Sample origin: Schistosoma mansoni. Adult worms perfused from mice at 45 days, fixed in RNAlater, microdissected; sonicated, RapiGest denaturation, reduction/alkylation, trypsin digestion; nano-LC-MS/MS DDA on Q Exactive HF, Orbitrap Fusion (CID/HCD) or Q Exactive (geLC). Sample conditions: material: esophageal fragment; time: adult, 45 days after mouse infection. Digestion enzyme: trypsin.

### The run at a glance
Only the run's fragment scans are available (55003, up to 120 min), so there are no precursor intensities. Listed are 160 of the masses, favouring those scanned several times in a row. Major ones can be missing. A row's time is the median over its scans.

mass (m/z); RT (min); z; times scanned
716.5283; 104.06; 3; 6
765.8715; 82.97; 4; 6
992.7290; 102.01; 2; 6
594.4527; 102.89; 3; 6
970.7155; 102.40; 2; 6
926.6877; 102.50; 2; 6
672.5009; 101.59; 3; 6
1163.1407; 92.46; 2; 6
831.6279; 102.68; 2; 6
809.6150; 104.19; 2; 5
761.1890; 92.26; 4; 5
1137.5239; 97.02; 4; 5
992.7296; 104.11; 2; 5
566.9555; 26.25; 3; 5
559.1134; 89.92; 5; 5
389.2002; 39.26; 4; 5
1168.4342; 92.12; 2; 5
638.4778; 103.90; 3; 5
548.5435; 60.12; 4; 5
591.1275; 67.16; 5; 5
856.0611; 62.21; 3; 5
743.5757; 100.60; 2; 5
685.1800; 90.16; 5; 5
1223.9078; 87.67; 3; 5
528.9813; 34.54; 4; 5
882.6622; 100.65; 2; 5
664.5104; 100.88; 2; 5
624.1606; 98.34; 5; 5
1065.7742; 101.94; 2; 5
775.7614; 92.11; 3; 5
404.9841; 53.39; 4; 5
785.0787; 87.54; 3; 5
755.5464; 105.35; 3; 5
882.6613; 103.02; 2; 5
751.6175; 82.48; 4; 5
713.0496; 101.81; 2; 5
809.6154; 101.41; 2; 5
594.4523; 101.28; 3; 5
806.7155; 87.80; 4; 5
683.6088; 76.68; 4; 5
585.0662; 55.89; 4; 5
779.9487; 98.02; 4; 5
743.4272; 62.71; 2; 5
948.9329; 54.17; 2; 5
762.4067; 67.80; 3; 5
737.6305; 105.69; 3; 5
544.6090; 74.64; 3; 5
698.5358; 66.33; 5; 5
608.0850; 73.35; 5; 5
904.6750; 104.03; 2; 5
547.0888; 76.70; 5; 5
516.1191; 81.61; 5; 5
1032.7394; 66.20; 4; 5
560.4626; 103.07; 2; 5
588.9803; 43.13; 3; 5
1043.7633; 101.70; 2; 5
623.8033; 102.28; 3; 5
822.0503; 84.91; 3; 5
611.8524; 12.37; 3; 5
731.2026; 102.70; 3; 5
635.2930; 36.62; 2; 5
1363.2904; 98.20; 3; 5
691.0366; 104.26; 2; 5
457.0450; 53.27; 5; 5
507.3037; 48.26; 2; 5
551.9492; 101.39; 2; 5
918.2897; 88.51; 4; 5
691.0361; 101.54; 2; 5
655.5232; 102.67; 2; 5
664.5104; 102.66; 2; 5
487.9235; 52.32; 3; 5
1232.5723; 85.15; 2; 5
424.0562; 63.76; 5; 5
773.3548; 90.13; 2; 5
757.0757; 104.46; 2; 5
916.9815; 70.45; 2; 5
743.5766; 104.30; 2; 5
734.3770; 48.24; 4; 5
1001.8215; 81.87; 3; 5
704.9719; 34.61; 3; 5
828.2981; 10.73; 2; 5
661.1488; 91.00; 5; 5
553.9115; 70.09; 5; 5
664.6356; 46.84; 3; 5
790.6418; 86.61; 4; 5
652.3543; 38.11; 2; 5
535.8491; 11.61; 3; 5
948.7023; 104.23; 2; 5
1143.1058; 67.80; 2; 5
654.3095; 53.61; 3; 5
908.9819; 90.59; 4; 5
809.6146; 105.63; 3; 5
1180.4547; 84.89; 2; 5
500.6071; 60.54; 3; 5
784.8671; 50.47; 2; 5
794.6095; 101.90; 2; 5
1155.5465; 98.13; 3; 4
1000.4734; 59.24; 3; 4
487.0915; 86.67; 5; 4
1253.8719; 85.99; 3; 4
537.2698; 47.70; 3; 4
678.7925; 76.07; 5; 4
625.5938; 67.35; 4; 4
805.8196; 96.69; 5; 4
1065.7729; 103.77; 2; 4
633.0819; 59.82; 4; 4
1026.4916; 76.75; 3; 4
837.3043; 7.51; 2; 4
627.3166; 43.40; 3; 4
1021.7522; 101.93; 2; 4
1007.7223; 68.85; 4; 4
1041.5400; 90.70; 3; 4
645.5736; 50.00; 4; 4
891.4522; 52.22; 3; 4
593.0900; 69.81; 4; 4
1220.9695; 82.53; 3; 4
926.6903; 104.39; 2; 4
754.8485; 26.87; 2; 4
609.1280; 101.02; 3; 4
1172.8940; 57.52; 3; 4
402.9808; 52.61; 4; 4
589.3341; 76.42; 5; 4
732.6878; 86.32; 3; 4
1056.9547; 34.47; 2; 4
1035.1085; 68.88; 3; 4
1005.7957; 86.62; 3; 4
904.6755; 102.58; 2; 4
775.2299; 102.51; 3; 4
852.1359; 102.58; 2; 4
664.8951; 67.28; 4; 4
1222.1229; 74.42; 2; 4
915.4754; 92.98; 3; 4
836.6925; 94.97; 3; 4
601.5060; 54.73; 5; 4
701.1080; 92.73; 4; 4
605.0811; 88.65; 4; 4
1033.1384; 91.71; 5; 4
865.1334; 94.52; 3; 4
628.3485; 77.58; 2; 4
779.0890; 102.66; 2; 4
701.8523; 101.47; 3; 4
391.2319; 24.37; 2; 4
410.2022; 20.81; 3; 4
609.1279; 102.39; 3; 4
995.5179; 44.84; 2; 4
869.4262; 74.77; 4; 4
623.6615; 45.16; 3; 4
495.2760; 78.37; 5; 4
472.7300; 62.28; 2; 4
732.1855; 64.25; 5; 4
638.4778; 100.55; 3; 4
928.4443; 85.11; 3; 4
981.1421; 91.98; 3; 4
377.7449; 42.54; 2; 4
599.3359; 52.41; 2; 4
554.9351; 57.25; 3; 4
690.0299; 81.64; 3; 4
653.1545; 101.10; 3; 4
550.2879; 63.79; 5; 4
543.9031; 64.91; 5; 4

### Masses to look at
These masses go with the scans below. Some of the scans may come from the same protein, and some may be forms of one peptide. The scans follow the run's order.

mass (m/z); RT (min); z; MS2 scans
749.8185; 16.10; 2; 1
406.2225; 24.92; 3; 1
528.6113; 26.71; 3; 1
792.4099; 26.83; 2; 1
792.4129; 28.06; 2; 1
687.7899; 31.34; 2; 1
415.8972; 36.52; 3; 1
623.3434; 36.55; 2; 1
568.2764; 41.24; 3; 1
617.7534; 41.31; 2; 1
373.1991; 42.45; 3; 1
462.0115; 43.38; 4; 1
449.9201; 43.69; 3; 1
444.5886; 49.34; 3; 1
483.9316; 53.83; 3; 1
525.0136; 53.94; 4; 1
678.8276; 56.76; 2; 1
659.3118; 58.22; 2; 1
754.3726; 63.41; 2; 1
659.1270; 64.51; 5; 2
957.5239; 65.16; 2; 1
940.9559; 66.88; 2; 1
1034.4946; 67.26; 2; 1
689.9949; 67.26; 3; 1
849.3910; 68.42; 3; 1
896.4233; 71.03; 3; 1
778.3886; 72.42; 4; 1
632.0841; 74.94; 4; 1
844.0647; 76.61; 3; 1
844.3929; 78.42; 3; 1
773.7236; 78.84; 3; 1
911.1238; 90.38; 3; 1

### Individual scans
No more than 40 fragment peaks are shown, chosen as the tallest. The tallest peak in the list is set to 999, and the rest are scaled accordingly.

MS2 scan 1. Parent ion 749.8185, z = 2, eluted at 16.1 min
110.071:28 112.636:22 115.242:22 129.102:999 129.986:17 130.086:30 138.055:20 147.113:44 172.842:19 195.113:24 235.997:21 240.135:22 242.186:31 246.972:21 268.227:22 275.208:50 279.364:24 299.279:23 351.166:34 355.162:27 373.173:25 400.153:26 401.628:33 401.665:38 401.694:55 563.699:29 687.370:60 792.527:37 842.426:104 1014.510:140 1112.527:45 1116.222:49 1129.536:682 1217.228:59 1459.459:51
Fragment assignments: nothing assigned
ID: no peptide assigned

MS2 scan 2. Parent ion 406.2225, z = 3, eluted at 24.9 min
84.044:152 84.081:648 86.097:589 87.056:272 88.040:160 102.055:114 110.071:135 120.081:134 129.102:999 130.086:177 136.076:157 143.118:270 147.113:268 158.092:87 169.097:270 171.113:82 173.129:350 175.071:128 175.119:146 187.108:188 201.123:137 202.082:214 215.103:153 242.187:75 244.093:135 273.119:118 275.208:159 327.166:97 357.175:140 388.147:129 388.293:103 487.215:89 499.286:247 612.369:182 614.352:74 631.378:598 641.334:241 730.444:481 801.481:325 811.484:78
Fragment assignments: {"y_1 +K": 147.113, "y_2 +K": 275.208, "y_3 +L": 388.293, "y_5 +NE": 631.378, "y_6 +V": 730.444, "y_7 +A": 801.481, "b_2 +VD": 215.103, "b_5 +SNA": 487.215, "y_1-H2O": 129.102, "y_1-NH3": 130.086, "y_5-NH3": 614.352, "a_2": 187.108, "SNA internal": 273.119, "NEL internal": 357.175, "DSNA internal": 388.147, "imm E-H2O": 84.044, "imm K-NH3": 84.081, "imm L/I": 86.097, "imm N": 87.056, "imm D": 88.040, "imm E": 102.055}
ID: VDSNAVNELKK (near certain, 99%)

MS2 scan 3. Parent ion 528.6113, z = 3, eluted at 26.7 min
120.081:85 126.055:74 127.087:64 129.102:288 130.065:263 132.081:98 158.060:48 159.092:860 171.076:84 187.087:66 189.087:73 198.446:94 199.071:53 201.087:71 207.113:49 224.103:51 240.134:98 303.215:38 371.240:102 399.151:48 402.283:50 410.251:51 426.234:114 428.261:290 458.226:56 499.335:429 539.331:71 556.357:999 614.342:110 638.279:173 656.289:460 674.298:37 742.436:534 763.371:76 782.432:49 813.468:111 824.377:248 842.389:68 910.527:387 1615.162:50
Fragment assignments: {"y_2 +RK": 303.215, "y_3 +V": 402.283, "y_4 +P": 499.335, "y_5 +G": 556.357, "y_6 +W": 742.436, "y_7 +A": 813.468, "y_8 +P": 910.527, "b_6": 674.298, "b_8 +PA": 842.389, "y_1-H2O": 129.102, "y_5-NH3": 539.331, "b_2-H2O": 199.071, "b_4-H2O": 399.151, "b_6-H2O": 656.289, "b_8-H2O": 824.377, "a_2": 189.087, "AE internal": 201.087, "GPVR internal": 410.251, "KEPA internal": 426.234, "AEKE internal": 458.226, "imm W": 159.092}
ID: ESAEKEPAWGPVRK (near certain, 99%)

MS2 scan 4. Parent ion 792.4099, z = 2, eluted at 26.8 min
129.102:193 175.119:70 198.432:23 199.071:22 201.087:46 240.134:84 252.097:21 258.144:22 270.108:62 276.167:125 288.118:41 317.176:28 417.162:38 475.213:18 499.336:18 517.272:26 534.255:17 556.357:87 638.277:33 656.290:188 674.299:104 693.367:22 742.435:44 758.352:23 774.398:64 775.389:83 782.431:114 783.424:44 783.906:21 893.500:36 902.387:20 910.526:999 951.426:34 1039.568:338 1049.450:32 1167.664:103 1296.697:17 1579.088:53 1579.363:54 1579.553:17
The same neutral mass as scan 3, in a different charge state and at about the same time. Recurring here: that scan's b_6, y_4, y_5, y_6 and y_8.
Fragment assignments: {"y_4": 499.336, "y_5 +G": 556.357, "y_6 +W": 742.435, "y_8 +PA": 910.526, "y_9 +E": 1039.568, "y_10 +K": 1167.664, "y_11 +E": 1296.697, "b_3 +ESA": 288.118, "b_4 +E": 417.162, "b_6 +KE": 674.299, "y_1-H2O": 129.102, "y_8-NH3": 893.500, "b_2-H2O": 199.071, "b_3-H2O": 270.108, "b_6-H2O": 656.290, "parent-NH3++": 783.906, "AE internal": 201.087, "EK-H2O internal": 240.134, "EK internal": 258.144}
ID: ESAEKEPAWGPVRK (near certain, 99%)

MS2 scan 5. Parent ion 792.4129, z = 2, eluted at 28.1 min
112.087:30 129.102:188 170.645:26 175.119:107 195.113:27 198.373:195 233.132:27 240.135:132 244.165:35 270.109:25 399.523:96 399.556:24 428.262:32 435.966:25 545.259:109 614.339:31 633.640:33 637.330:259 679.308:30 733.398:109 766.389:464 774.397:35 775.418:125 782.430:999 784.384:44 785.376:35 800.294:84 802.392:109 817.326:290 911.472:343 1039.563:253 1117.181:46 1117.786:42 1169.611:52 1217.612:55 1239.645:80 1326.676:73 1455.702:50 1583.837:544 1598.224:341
Fragment assignments: {"y_1 +R": 175.119, "y_4 +GPV": 428.262, "y_5 +W": 614.339, "y_7 +PA": 782.430, "y_8 +E": 911.472, "y_9 +K": 1039.563, "y_11 +AE": 1239.645, "y_12 +S": 1326.676, "b_5": 545.259, "b_7 +KE": 802.392, "b_2-H2O": 240.135, "b_7-H2O": 784.384, "a_7": 774.397, "imm R-NH3": 112.087}
ID: KESAEKEPAWGPVR (near certain, 99%)

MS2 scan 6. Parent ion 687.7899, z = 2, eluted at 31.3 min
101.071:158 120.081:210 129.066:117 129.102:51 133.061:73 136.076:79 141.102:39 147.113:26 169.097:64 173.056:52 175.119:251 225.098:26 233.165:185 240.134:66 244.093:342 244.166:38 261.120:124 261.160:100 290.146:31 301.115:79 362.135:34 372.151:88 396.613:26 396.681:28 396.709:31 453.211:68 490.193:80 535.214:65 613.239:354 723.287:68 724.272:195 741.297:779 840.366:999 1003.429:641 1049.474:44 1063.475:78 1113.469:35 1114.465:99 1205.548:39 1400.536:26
Fragment assignments: {"y_1 +R": 175.119, "y_2 +D": 290.146, "y_3 +Y": 453.211, "y_4 +C[Carbamidomethyl]": 613.239, "y_5 +Q": 741.297, "y_6 +V": 840.366, "y_7 +Y": 1003.429, "b_2 +AG": 129.066, "b_3 +D": 244.093, "b_4 +Q": 372.151, "b_5 +Y": 535.214, "y_5-H2O": 723.287, "y_5-NH3": 724.272, "y_8-H2O": 1113.469, "y_8-NH3": 1114.465, "a_2": 101.071, "GD internal": 173.056, "GDQ internal": 301.115, "imm Y": 136.076}
ID: AGDQYVQC[Carbamidomethyl]YDR (near certain, 99%)

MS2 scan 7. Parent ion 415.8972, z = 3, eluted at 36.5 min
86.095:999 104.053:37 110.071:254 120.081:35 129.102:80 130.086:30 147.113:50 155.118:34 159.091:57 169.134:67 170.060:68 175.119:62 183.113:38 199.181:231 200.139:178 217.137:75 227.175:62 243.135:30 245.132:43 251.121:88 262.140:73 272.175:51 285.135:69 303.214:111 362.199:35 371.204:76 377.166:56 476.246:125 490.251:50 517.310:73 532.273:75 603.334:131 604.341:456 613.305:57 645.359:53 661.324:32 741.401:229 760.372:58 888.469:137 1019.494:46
Fragment assignments: {"y_1 +K": 147.113, "y_2 +R": 303.214, "y_4 +VD": 517.310, "y_5 +S": 604.341, "y_6 +H": 741.401, "y_6++": 371.204, "y_7 +F": 888.469, "b_2 +LL": 227.175, "y_1-H2O": 129.102, "y_1-NH3": 130.086, "y_6-H2O++": 362.199, "a_2": 199.181, "LM-CO internal": 217.137, "LM internal": 245.132, "FH internal": 285.135, "imm L/I": 86.095, "imm M": 104.053, "imm H": 110.071, "imm F": 120.081}
ID: LLMFHSVDRK (near certain, 99%)

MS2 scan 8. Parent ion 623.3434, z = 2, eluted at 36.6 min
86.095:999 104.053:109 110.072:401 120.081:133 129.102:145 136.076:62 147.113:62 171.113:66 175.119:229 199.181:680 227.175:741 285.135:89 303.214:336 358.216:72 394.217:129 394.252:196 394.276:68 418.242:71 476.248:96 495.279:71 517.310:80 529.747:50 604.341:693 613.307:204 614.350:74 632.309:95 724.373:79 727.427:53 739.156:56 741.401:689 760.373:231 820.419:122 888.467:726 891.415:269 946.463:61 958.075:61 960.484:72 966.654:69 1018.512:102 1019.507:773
Same neutral mass as scan 7, in a different charge state and at about the same time. Recurring here: scan 7's b_2, y_1, y_2, y_4, y_5, y_6 and y_7.
Fragment assignments: {"y_1 +K": 147.113, "y_2 +R": 303.214, "y_3 +D": 418.242, "y_4 +V": 517.310, "y_5 +S": 604.341, "y_6 +H": 741.401, "y_7 +F": 888.467, "y_8 +M": 1019.507, "b_2 +LL": 227.175, "b_3 +M": 358.216, "y_1-H2O": 129.102, "y_6-NH3": 724.373, "a_2": 199.181, "FH internal": 285.135, "imm L/I": 86.095, "imm M": 104.053, "imm H": 110.072, "imm F": 120.081}
ID: LLMFHSVDRK (near certain, 99%)

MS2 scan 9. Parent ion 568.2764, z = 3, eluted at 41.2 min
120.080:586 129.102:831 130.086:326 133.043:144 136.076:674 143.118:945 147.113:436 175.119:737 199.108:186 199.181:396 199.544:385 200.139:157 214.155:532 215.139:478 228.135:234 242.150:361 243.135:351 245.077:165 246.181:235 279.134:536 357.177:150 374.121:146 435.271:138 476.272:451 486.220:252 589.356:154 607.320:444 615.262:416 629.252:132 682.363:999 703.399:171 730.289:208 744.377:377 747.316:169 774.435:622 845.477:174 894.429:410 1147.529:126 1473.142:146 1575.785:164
Fragment assignments: {"y_1 +R": 175.119, "y_6": 682.363, "b_2 +IE": 243.135, "a_2": 215.139, "EIN internal": 357.177, "imm C(cam)": 133.043, "imm Y": 136.076}
ID: IEINVEC[Carbamidomethyl]YPTATHR (toss-up, 60%); anything else (toss-up, 40%)

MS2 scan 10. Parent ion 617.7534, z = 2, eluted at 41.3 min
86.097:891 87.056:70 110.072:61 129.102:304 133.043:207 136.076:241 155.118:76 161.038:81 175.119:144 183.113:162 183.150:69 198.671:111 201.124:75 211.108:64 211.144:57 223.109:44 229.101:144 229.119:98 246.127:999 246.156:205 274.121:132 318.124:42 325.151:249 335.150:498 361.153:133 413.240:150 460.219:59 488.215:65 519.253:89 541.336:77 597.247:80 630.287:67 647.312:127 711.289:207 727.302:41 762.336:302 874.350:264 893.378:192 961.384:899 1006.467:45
Fragment assignments: {"y_1 +R": 175.119, "y_2 +C[Carbamidomethyl]": 335.150, "y_4 +FD": 597.247, "y_5 +N": 711.289, "y_6 +Y": 874.350, "y_7 +S": 961.384, "b_2 +C[Carbamidomethyl]L": 274.121, "b_3 +S": 361.153, "y_2-NH3": 318.124, "a_1": 133.043, "a_2": 246.127, "LS-H2O internal": 183.113, "LS internal": 201.124, "imm L/I": 86.097, "imm N": 87.056, "imm Y": 136.076}
ID: C[Carbamidomethyl]LSYNFDC[Carbamidomethyl]R (near certain, 99%)
Likely also present: LDLMDQGTDAR [z=2] - b_2 229.119, y_2 246.156, y_5 519.253, y_6 647.312, y_7 762.336, y_8 893.378, y_9 1006.467

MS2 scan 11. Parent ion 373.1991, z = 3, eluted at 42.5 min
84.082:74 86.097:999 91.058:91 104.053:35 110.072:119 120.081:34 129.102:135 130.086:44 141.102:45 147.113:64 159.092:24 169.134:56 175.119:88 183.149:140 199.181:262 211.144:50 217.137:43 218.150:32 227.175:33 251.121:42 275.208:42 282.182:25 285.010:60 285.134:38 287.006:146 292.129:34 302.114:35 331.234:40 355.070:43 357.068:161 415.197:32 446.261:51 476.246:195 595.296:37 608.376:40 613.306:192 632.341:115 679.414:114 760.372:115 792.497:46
Relative to scan 7, the neutral mass is about 128.09 Da lighter. Shared peaks include that scan's b_2. Shifted by that mass: that scan's y_2 to 175.119 (y_1 here), y_5 to 476.246 (y_4 here), y_6 to 613.306 (y_5 here), y_7 to 760.372 (y_6 here).
Fragment assignments: {"y_1 +R": 175.119, "y_4 +SVD": 476.246, "y_5 +H": 613.306, "y_6 +F": 760.372, "b_2 +LL": 227.175, "y_5-H2O": 595.296, "a_2": 199.181, "FH internal": 285.134, "imm L/I": 86.097, "imm M": 104.053, "imm H": 110.072, "imm F": 120.081}
ID: LLMFHSVDR (near certain, 99%)

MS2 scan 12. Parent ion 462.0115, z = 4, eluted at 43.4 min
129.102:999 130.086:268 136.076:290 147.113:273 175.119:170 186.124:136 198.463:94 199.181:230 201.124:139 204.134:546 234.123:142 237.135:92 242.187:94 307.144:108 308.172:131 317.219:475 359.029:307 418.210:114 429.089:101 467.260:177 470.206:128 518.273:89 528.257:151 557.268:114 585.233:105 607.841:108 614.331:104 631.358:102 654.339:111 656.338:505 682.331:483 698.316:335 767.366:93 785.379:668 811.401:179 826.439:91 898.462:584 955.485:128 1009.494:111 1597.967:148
Fragment assignments: {"y_1 +K": 147.113, "y_2 +G": 204.134, "y_3 +I": 317.219, "y_11++": 607.841, "b_2 +IK": 242.187, "b_5 +NFQ": 631.358, "y_1-H2O": 129.102, "y_1-NH3": 130.086, "y_2-H2O": 186.124, "b_5-NH3": 614.331, "KNFQ internal": 518.273}
ID: IKNFQLEVVRGEDIGK (very likely, 90%)

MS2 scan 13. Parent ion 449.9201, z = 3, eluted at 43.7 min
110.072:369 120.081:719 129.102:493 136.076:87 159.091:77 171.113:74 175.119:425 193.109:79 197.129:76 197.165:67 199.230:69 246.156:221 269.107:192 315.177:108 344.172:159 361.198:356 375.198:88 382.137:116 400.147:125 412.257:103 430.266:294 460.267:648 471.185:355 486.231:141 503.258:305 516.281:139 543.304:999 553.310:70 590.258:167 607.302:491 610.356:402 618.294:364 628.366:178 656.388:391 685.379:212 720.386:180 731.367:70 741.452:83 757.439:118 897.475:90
Fragment assignments: {"y_1 +R": 175.119, "y_2 +W": 361.198, "y_3 +V": 460.267, "y_4 +M[Oxidation]": 607.302, "y_5 +L": 720.386, "y_8++ +SPT": 503.258, "b_4": 430.266, "b_6 +PT": 628.366, "b_7 +L": 741.452, "y_2-NH3": 344.172, "y_4-CH4SO": 543.304, "y_5-CH4SO": 656.388, "y_6-CH4SO": 757.439, "b_4-H2O": 412.257, "b_6-H2O": 610.356, "imm W": 159.091}
ID: KITSPTLM[Oxidation]VWR (near certain, 99%)
Likely also present: HMMAFIDQEAR [z=3] - y_2 246.156, b_2 269.107, y_3 375.198, b_3 400.147, b_4 471.185, y_6 731.367

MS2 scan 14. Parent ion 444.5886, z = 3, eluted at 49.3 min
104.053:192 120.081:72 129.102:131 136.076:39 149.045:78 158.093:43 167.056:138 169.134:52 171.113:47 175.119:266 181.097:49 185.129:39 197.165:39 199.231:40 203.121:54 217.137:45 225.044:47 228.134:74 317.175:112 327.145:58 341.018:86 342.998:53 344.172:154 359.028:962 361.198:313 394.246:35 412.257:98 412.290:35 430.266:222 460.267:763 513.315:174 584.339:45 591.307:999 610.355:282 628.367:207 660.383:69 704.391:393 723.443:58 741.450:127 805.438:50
Against scan 13, the neutral mass is about 15.99 Da lighter. Shared peaks include scan 13's b_4, b_6, b_7, y_1, y_2 and y_3. Moved by the same mass: that scan's y_4 to 591.307, y_5 to 704.391.
Fragment assignments: {"y_1 +R": 175.119, "y_2 +W": 361.198, "y_3 +V": 460.267, "y_4 +M": 591.307, "y_5 +L": 704.391, "y_6 +T": 805.438, "b_4": 430.266, "b_6 +PT": 628.367, "b_7 +L": 741.450, "y_1-NH3": 158.093, "y_2-NH3": 344.172, "b_4-H2O": 412.257, "b_6-H2O": 610.355, "b_7-H2O": 723.443, "imm M": 104.053}
ID: KITSPTLMVWR (near certain, 99%)

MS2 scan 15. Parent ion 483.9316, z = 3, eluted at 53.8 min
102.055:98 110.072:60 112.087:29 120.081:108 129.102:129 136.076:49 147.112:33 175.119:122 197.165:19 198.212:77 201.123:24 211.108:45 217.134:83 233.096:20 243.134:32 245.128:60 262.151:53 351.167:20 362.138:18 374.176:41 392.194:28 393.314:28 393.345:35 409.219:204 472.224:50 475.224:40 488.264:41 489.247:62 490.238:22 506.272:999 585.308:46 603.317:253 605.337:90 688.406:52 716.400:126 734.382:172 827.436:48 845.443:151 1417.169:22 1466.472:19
Fragment assignments: {"y_1 +R": 175.119, "y_2 +S": 262.151, "y_3 +F": 409.219, "y_4 +P": 506.272, "y_5 +V": 605.337, "y_6 +E": 734.382, "b_4": 490.238, "b_5 +L": 603.317, "b_6 +I": 716.400, "b_7 +E": 845.443, "y_3-NH3": 392.194, "y_4-H2O": 488.264, "y_4-NH3": 489.247, "b_4-H2O": 472.224, "b_5-H2O": 585.308, "b_7-H2O": 827.436, "a_6": 688.406, "PF-CO internal": 217.134, "TM internal": 233.096, "EL internal": 243.134, "PF internal": 245.128, "TME internal": 362.138, "MEL internal": 374.176, "TMEL internal": 475.224, "imm E": 102.055, "imm R-NH3": 112.087, "imm F": 120.081}
ID: KTMELIEVPFSR (near certain, 99%)

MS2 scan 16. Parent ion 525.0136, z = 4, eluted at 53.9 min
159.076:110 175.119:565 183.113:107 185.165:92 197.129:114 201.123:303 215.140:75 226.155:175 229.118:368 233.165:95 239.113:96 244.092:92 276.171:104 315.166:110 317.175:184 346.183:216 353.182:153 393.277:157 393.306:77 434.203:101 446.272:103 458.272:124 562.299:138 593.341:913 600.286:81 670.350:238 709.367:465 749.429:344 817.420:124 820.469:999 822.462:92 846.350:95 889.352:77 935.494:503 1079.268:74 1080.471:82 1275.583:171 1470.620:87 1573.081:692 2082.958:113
Fragment assignments: {"y_1 +R": 175.119, "y_3 +NG": 346.183, "y_10": 1275.583, "b_2 +FK": 276.171, "b_5 +ASQ": 562.299, "b_6 +F": 709.367, "y_5-NH3": 600.286, "y_7-NH3": 889.352, "ASQF internal": 434.203}
ID: FKASQFLQQLEC[Carbamidomethyl]DRNGR (very likely, 90%)

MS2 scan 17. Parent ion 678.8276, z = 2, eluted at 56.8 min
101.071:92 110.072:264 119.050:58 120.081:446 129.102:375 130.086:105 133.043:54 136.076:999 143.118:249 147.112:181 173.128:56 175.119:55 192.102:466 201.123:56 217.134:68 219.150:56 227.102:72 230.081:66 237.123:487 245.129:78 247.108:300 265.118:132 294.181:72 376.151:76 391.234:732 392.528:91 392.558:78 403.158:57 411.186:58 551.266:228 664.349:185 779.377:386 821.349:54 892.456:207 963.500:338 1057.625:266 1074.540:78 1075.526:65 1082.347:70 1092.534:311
Fragment assignments: {"y_1 +K": 147.112, "y_2 +F": 294.181, "y_3 +P": 391.234, "y_4 +C[Carbamidomethyl]": 551.266, "y_5 +L": 664.349, "y_6 +D": 779.377, "y_7 +L": 892.456, "y_8 +A": 963.500, "y_9 +E": 1092.534, "b_2 +YT": 265.118, "y_1-H2O": 129.102, "y_1-NH3": 130.086, "y_9-H2O": 1074.540, "y_9-NH3": 1075.526, "b_2-H2O": 247.108, "b_3-H2O": 376.151, "a_2": 237.123, "PF-CO internal": 217.134, "PF internal": 245.129, "imm F": 120.081, "imm C(cam)": 133.043, "imm Y": 136.076}
ID: YTEALDLC[Carbamidomethyl]PFK (near certain, 99%)

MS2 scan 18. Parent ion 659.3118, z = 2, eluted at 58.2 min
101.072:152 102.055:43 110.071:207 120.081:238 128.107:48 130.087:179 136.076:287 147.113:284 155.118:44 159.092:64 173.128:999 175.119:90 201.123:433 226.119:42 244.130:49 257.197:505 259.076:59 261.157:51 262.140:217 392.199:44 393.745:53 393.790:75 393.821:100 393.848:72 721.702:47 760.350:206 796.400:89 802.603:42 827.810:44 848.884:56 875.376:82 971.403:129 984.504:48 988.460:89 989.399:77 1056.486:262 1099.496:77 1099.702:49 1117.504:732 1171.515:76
Fragment assignments: {"y_1 +K": 147.113, "y_2 +D": 262.140, "y_6": 760.350, "y_7 +D": 875.376, "y_8 +L": 988.460, "y_9 +E": 1117.504, "b_2 +TV": 201.123, "b_9": 1056.486, "b_10 +D": 1171.515, "y_1-NH3": 130.087, "y_2-H2O": 244.130, "y_9-H2O": 1099.496, "a_2": 173.128, "imm E": 102.055, "imm F": 120.081}
ID: TVELDTFLDDK plus a sodium ion in place of a proton (+21.982 Da), site not determined (very likely, 90%)

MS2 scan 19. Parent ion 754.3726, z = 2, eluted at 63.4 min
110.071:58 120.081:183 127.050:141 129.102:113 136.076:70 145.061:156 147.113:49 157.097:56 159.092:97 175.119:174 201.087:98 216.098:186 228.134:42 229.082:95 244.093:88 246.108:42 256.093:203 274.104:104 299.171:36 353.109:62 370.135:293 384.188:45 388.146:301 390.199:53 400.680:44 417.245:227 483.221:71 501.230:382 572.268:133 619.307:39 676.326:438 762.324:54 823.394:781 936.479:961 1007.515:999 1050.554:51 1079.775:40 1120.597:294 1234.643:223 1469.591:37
Fragment assignments: {"y_1 +R": 175.119, "y_3 +IE": 417.245, "y_5 +SD": 619.307, "y_6 +G": 676.326, "y_7 +F": 823.394, "y_8 +L": 936.479, "y_9 +A": 1007.515, "y_10 +L": 1120.597, "y_11 +N": 1234.643, "b_2 +[Carbamidomethyl]-DT": 274.104, "b_3 +N": 388.146, "b_4 +L": 501.230, "b_5 +A": 572.268, "b_2-H2O": 256.093, "b_3-H2O": 370.135, "b_4-H2O": 483.221, "a_1": 145.061, "a_2": 246.108, "TN internal": 216.098, "NL internal": 228.134, "NLA internal": 299.171, "imm F": 120.081}
ID: [Carbamidomethyl]-DTNLALFGSDIER (likely, 70%); anything else (long shot, 30%)

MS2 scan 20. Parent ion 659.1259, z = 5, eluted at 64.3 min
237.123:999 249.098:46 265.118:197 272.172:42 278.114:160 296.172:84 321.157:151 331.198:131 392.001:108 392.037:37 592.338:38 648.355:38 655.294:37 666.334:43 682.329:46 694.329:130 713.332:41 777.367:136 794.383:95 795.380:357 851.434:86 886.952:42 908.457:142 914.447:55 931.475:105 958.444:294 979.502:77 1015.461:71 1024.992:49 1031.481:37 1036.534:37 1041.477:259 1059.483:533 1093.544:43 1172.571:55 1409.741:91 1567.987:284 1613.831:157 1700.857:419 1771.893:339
Fragment assignments: {"y_2 +PR": 272.172, "y_4++ +YR": 296.172, "y_7 +PNE": 931.475, "y_10++ +HVK": 648.355, "y_11 +N": 1409.741, "y_13 +GF": 1613.831, "y_14 +S": 1700.857, "y_15 +A": 1771.893, "b_2 +TY": 265.118, "b_5 +FNR": 682.329, "b_7 +FE": 958.444, "b_8 +T": 1059.483, "b_9 +L": 1172.571, "y_7-NH3": 914.447, "b_8-H2O": 1041.477, "a_2": 237.123, "GGY internal": 278.114}
ID: TYFNRFETLAGGYASGFNHVKPNEYRPR (near certain, 99%)

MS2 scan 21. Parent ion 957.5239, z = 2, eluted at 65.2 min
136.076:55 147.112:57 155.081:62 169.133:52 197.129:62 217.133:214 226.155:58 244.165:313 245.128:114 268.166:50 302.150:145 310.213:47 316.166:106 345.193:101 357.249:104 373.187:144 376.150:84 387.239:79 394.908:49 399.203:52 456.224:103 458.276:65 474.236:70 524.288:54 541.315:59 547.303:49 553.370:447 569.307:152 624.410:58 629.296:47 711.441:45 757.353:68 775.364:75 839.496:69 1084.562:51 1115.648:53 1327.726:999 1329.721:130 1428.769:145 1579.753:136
Fragment assignments: {"y_1 +K": 147.112, "y_2 +P": 244.165, "y_3 +L": 357.249, "y_5 +PV": 553.370, "y_6 +A": 624.410, "y_7 +S": 711.441, "y_8 +Q": 839.496, "y_10 +YI": 1115.648, "y_12 +PD": 1327.726, "y_13 +T": 1428.769, "b_3 +IGP": 268.166, "y_2-H2O": 226.155, "b_6-H2O": 569.307, "GP internal": 155.081, "PV-CO internal": 169.133, "PV internal": 197.129, "PF-CO internal": 217.133, "PF internal": 245.128, "GPF internal": 302.150, "PVL internal": 310.213, "PFA internal": 316.166, "GPFA internal": 373.187, "PDY internal": 376.150, "PFATPD internal": 629.296, "imm Y": 136.076}
ID: IGPFATPDYIQSAPVLPK (near certain, 99%)

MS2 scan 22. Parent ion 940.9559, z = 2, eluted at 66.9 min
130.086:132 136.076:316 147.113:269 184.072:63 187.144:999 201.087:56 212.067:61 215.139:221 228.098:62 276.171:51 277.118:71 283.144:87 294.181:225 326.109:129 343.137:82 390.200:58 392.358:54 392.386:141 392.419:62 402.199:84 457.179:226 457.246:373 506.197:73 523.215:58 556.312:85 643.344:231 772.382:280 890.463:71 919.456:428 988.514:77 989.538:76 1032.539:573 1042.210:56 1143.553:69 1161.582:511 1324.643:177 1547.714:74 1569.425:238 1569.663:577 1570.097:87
Fragment assignments: {"y_1 +K": 147.113, "y_2 +F": 294.181, "y_3 +Y": 457.246, "y_4 +V": 556.312, "y_5 +S": 643.344, "y_6 +E": 772.382, "y_7 +F": 919.456, "y_8 +L": 1032.539, "y_9 +E": 1161.582, "y_10 +Y": 1324.643, "b_2 +TI": 215.139, "y_1-NH3": 130.086, "y_2-H2O": 276.171, "a_2": 187.144, "FE internal": 277.118, "NNN internal": 343.137, "ELF internal": 390.200, "NNNY internal": 506.197, "imm Y": 136.076}
ID: TINNNYELFESVYFK (near certain, 99%)

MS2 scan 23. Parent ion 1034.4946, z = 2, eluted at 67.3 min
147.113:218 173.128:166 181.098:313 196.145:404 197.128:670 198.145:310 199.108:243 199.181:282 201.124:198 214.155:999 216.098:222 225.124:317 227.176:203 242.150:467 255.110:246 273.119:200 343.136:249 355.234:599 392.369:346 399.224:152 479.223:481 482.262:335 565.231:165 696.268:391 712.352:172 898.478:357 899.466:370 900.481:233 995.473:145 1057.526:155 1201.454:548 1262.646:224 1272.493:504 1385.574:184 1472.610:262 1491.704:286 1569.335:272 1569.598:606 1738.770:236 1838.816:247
Fragment assignments: {"y_1 +K": 147.113, "y_4 +C[Carbamidomethyl]EE": 565.231, "y_5 +M": 696.268, "y_10": 1201.454, "y_11 +A": 1272.493, "y_12 +I": 1385.574, "y_13 +S": 1472.610, "b_2 +LI": 227.176, "b_3 +Q": 355.234, "a_2": 199.181}
ID: LIQLQSIASTAMDMC[Carbamidomethyl]EEK (near certain, 99%)

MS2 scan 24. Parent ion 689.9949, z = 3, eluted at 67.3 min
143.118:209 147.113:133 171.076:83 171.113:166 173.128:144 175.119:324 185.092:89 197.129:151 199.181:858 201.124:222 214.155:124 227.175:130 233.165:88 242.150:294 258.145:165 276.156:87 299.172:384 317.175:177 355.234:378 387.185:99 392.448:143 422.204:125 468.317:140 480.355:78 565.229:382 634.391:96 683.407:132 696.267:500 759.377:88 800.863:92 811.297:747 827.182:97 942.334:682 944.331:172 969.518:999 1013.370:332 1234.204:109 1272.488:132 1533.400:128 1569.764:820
Same neutral mass as scan 23, in a different charge state and at about the same time. Recurring here: scan 23's b_2, b_3, y_1, y_4, y_5 and y_11.
Fragment assignments: {"y_1 +K": 147.113, "y_2 +E": 276.156, "y_4 +C[Carbamidomethyl]E": 565.229, "y_5 +M": 696.267, "y_6 +D": 811.297, "y_7 +M": 942.334, "y_8 +A": 1013.370, "y_11 +AST": 1272.488, "b_2 +LI": 227.175, "b_3 +Q": 355.234, "b_4 +L": 468.317, "b_6 +QS": 683.407, "y_2-H2O": 258.145, "y_3-H2O": 387.185, "a_2": 199.181, "SI-CO internal": 173.128, "SI internal": 201.124, "IQ-CO internal": 214.155, "IQ internal": 242.150}
ID: LIQLQSIASTAMDMC[Carbamidomethyl]EEK (near certain, 99%)

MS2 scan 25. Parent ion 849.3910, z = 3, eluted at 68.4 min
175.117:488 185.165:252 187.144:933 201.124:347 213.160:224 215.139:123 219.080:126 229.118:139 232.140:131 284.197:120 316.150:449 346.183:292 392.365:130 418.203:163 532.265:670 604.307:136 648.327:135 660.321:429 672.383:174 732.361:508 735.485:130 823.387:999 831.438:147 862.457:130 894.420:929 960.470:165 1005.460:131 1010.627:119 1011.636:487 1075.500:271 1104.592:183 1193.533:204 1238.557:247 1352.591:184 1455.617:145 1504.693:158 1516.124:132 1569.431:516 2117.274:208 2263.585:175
Fragment assignments: {"y_1 +R": 175.117, "y_2 +G": 232.140, "y_3 +N": 346.183, "y_4 +W": 532.265, "y_5 +Q": 660.321, "y_6 +Y": 823.387, "y_7 +A": 894.420, "y_10 +GNQ": 1193.533, "y_12 +DM[Oxidation]": 1455.617, "b_2 +SL": 201.124, "b_3 +D": 316.150, "y_8-NH3": 1005.460, "y_13-CH4SO": 1504.693, "b_9-H2O": 960.470, "LD internal": 229.118}
ID: SLDSTDVFILDM[Oxidation]GNQAYQWNGR (near certain, 99%)
Likely also present: IVAIAEELNQLNYDEVQSVNER [z=3] - b_2 213.160, b_3 284.197, y_3 418.203, y_5 604.307, y_6 732.361, y_7 831.438, y_9 1075.500, y_10 1238.557

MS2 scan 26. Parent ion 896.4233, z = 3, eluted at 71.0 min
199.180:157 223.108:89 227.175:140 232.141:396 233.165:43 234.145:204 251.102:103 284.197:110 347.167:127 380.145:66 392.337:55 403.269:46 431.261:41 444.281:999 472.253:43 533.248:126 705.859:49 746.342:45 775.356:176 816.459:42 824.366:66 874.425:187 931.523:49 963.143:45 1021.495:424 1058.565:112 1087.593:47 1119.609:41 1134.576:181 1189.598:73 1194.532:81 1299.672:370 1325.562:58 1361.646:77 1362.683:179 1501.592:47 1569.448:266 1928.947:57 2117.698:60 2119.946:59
Fragment assignments: {"y_2 +GR": 232.141, "y_3 +N[Deamidated]": 347.167, "y_4 +W": 533.248, "y_6 +YQ": 824.366, "y_10": 1194.532, "y_11 +M": 1325.562, "b_4": 472.253, "b_7 +STD": 775.356, "b_8 +V": 874.425, "b_9 +F": 1021.495, "b_10 +I": 1134.576, "b_12 +LD": 1362.683}
ID: RSLDSTDVFILDMGNQAYQWN[Deamidated]GR (near certain, 99%)

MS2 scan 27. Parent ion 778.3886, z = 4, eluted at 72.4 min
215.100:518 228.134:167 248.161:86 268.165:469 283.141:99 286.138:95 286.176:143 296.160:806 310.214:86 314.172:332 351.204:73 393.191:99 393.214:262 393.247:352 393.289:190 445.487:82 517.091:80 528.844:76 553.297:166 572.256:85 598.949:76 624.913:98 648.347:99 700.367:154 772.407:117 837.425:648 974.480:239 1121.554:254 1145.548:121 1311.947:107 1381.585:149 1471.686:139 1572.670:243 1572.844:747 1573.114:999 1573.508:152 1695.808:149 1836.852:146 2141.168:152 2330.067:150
Fragment assignments: {"y_2 +TK": 248.161, "y_5 +GFT": 553.297, "y_6 +F": 700.367, "y_7 +H": 837.425, "y_8 +H": 974.480, "y_9 +F": 1121.554, "b_2 +[Acetyl]-AT": 215.100, "b_3 +V": 314.172, "b_3-H2O": 296.160, "a_3": 286.176, "PIV internal": 310.214, "PIVNSH internal": 648.347}
ID: [Acetyl]-ATVQPIVNSHLSELDEDVFHHFGFTTK (very likely, 90%)

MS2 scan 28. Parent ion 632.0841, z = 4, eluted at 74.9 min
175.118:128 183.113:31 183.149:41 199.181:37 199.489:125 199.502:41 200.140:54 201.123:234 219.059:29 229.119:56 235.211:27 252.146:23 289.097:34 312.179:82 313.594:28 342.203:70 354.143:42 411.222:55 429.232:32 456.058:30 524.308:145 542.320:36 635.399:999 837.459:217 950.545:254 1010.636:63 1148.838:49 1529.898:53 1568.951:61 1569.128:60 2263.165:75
Fragment assignments: {"y_1 +R": 175.118, "y_2 +H": 312.179, "y_5 +PLI": 635.399, "y_7 +SD": 837.459, "y_8 +L": 950.545, "b_2 +TV": 201.123, "b_4 +LD": 429.232, "b_5 +L": 542.320, "b_2-H2O": 183.113, "b_4-H2O": 411.222, "b_5-H2O": 524.308, "LD internal": 229.119, "C[Carbamidomethyl]Q internal": 289.097, "LDL internal": 342.203}
ID: TVLDLINYC[Carbamidomethyl]QQNILSDPLIHR (very likely, 90%)

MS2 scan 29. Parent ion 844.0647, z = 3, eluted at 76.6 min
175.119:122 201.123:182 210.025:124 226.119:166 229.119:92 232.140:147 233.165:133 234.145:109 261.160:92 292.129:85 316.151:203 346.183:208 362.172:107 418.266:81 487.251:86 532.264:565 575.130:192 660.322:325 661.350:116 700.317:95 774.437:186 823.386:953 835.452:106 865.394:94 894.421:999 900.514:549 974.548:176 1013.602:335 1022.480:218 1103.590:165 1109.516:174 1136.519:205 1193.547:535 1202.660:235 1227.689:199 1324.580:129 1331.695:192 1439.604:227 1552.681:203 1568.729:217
Against scan 25, the neutral mass is about 15.98 Da lighter. The peaks in common include scan 25's y_1, y_2, y_3, y_4, y_5, y_6, y_7 and y_10.
Fragment assignments: {"y_1 +R": 175.119, "y_2 +G": 232.140, "y_3 +N": 346.183, "y_4 +W": 532.264, "y_5 +Q": 660.322, "y_6 +Y": 823.386, "y_7 +A": 894.421, "y_8 +Q": 1022.480, "y_9 +N": 1136.519, "y_10 +G": 1193.547, "y_11 +M": 1324.580, "y_12 +D": 1439.604, "y_13 +L": 1552.681, "b_2 +SL": 201.123, "b_3 +D": 316.151, "b_8": 865.394, "b_7-H2O": 700.317, "LD internal": 229.119, "FI-CO internal": 233.165, "FI internal": 261.160, "YQ internal": 292.129, "DVF internal": 362.172}
ID: SLDSTDVFILDMGNQAYQWNGR (near certain, 99%)
Likely also present: GSVLEVESLLTDLQGK [z=2] - y_6 661.350, y_7 774.437, y_9 974.548, y_10 1103.590, y_11 1202.660

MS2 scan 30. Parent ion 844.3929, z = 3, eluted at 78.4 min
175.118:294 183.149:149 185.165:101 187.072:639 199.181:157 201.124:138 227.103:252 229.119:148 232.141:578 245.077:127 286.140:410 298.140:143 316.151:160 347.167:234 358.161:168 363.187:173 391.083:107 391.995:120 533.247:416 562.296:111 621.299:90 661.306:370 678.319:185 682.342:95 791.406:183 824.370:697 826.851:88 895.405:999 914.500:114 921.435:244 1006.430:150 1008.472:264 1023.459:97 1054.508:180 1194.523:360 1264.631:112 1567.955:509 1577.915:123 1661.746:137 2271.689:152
Against scan 29, the neutral mass is about 0.98 Da heavier. The peaks in common include that scan's b_2, b_3, y_1 and y_2. Shifted by that mass: that scan's y_3 to 347.167, y_4 to 533.247, y_5 to 661.306, y_6 to 824.370, y_7 to 895.405.
Fragment assignments: {"y_1 +R": 175.118, "y_2 +G": 232.141, "y_3 +N[Deamidated]": 347.167, "y_4 +W": 533.247, "y_5 +Q": 661.306, "y_6 +Y": 824.370, "y_7 +A": 895.405, "y_8 +Q": 1023.459, "y_10 +GN": 1194.523, "b_2 +SL": 201.124, "b_3 +D": 316.151, "y_8-NH3": 1006.430, "b_3-H2O": 298.140, "LD internal": 229.119}
ID: SLDSTDVFILDMGNQAYQWN[Deamidated]GR (near certain, 99%)

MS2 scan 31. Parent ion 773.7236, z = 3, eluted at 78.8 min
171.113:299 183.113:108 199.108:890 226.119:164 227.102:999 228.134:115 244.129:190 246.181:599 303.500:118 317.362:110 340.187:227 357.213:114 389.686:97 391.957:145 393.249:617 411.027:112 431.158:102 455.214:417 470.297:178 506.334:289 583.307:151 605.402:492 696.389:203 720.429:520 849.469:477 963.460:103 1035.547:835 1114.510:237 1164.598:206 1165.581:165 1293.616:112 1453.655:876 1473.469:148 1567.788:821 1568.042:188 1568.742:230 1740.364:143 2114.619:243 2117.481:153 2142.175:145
Fragment assignments: {"y_2 +VK": 246.181, "y_3 +F": 393.249, "y_4 +L": 506.334, "y_5 +V": 605.402, "y_6 +D": 720.429, "y_7 +E": 849.469, "y_8 +W": 1035.547, "y_9 +E": 1164.598, "y_11 +C[Carbamidomethyl]E": 1453.655, "b_2 +VA": 171.113, "PE-CO internal": 199.108, "PE internal": 227.102, "DK internal": 244.129, "PEL internal": 340.187, "LDK internal": 357.213, "WED internal": 431.158, "PELD internal": 455.214, "LDKI internal": 470.297, "PELDK internal": 583.307, "PELDKI internal": 696.389}
ID: VAPELDKIC[Carbamidomethyl]EEWEDVLFVK (near certain, 99%)

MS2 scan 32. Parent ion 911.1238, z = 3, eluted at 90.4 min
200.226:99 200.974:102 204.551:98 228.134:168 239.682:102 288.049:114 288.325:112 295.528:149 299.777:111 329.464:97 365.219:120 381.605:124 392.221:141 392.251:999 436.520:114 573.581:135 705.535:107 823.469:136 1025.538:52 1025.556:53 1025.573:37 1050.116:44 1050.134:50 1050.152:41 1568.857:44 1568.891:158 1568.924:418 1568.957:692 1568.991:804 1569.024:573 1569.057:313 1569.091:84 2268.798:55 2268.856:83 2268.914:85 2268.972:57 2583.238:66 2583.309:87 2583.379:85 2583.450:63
Fragment assignments: {"y_3 +AFK": 365.219, "y_7": 823.469, "y_9 +AM": 1025.556, "b_2 +LN": 228.134}
ID: LNVDELESAAETYSIAAMPTFIAFK (toss-up, 60%); anything else (toss-up, 40%)

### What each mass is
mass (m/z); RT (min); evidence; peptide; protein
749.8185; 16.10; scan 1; not assigned; -
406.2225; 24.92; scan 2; VDSNAVNELKK; UPPB
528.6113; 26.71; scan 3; ESAEKEPAWGPVRK; Putative gelsolin (G4VIJ1)
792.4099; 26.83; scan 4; ESAEKEPAWGPVRK; Putative gelsolin (G4VIJ1)
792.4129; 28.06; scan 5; KESAEKEPAWGPVR; Putative gelsolin (G4VIJ1)
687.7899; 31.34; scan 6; AGDQYVQC[Carbamidomethyl]YDR; acetate--CoA ligase (G4VI74)
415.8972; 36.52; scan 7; LLMFHSVDRK; Putative gelsolin (G4VIJ1)
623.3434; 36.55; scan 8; LLMFHSVDRK; Putative gelsolin (G4VIJ1)
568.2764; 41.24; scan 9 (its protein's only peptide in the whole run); IEINVEC[Carbamidomethyl]YPTATHR (uncertain); Ribosomal RNA-processing protein 42 (A0A3Q0KTS1), if the peptide is right (rests on one peptide)
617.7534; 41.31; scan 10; C[Carbamidomethyl]LSYNFDC[Carbamidomethyl]R; acetate--CoA ligase (G4VI74)
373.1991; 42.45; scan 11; LLMFHSVDR; Putative gelsolin (G4VIJ1)
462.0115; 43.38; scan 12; IKNFQLEVVRGEDIGK; Putative gelsolin (G4VIJ1)
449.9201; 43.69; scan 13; KITSPTLM[Oxidation]VWR; Putative gelsolin (G4VIJ1)
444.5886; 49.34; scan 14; KITSPTLMVWR; Putative gelsolin (G4VIJ1)
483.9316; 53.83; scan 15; KTMELIEVPFSR; Putative gelsolin (G4VIJ1)
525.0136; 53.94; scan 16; FKASQFLQQLEC[Carbamidomethyl]DRNGR; Putative gelsolin (G4VIJ1)
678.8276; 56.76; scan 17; YTEALDLC[Carbamidomethyl]PFK; Putative tetratricopeptide protein (G4VA50)
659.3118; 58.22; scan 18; TVELDTFLDDK with a sodium ion in place of a proton (+21.982 Da) (unlocalised); Putative gelsolin (G4VIJ1)
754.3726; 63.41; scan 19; [Carbamidomethyl]-DTNLALFGSDIER (uncertain); Putative gelsolin (G4VIJ1), if the peptide is right
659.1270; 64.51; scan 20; TYFNRFETLAGGYASGFNHVKPNEYRPR; Putative gelsolin (G4VIJ1)
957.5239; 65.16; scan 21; IGPFATPDYIQSAPVLPK; acetate--CoA ligase (G4VI74)
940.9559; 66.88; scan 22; TINNNYELFESVYFK; acetate--CoA ligase (G4VI74)
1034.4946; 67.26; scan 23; LIQLQSIASTAMDMC[Carbamidomethyl]EEK; acetate--CoA ligase (G4VI74)
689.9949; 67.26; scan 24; LIQLQSIASTAMDMC[Carbamidomethyl]EEK; acetate--CoA ligase (G4VI74)
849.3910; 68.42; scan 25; SLDSTDVFILDM[Oxidation]GNQAYQWNGR; Putative gelsolin (G4VIJ1)
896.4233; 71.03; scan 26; RSLDSTDVFILDMGNQAYQWN[Deamidated]GR; Putative gelsolin (G4VIJ1)
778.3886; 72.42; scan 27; [Acetyl]-ATVQPIVNSHLSELDEDVFHHFGFTTK; UPPB (or a close relative)
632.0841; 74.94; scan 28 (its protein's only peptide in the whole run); TVLDLINYC[Carbamidomethyl]QQNILSDPLIHR; G protein gamma domain-containing protein (A0A146MII8) (rests on one peptide)
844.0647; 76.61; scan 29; SLDSTDVFILDMGNQAYQWNGR; Putative gelsolin (G4VIJ1)
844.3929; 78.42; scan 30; SLDSTDVFILDMGNQAYQWN[Deamidated]GR; Putative gelsolin (G4VIJ1)
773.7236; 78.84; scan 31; VAPELDKIC[Carbamidomethyl]EEWEDVLFVK; Trx-2
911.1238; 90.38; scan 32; LNVDELESAAETYSIAAMPTFIAFK (uncertain); Trx-2, if the peptide is right

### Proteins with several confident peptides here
- Scans 2 and 27: 2 peptides of Inactive uridine phosphorylase B (UPPB, G4VGH9). These scans cover residues 2-28 and 165-175 of its 296 residues. 1 of the peptides could also come from a close relative.
- Scans 3, 4, 5, 7, 8, 11, 12, 13, 14, 15, 16, 18, 20, 25, 26, 29 and 30: 12 peptides of Putative gelsolin (G4VIJ1). These scans cover residues 30-70, 113-123, 140-211 and 219-235 of its 364 residues. Scan 19 may belong here too.
- Scans 6, 10, 21, 22, 23 and 24: 5 peptides of acetate--CoA ligase (G4VI74). These scans cover residues 55-63, 198-215, 399-409, 515-529 and 638-655 of its 701 residues.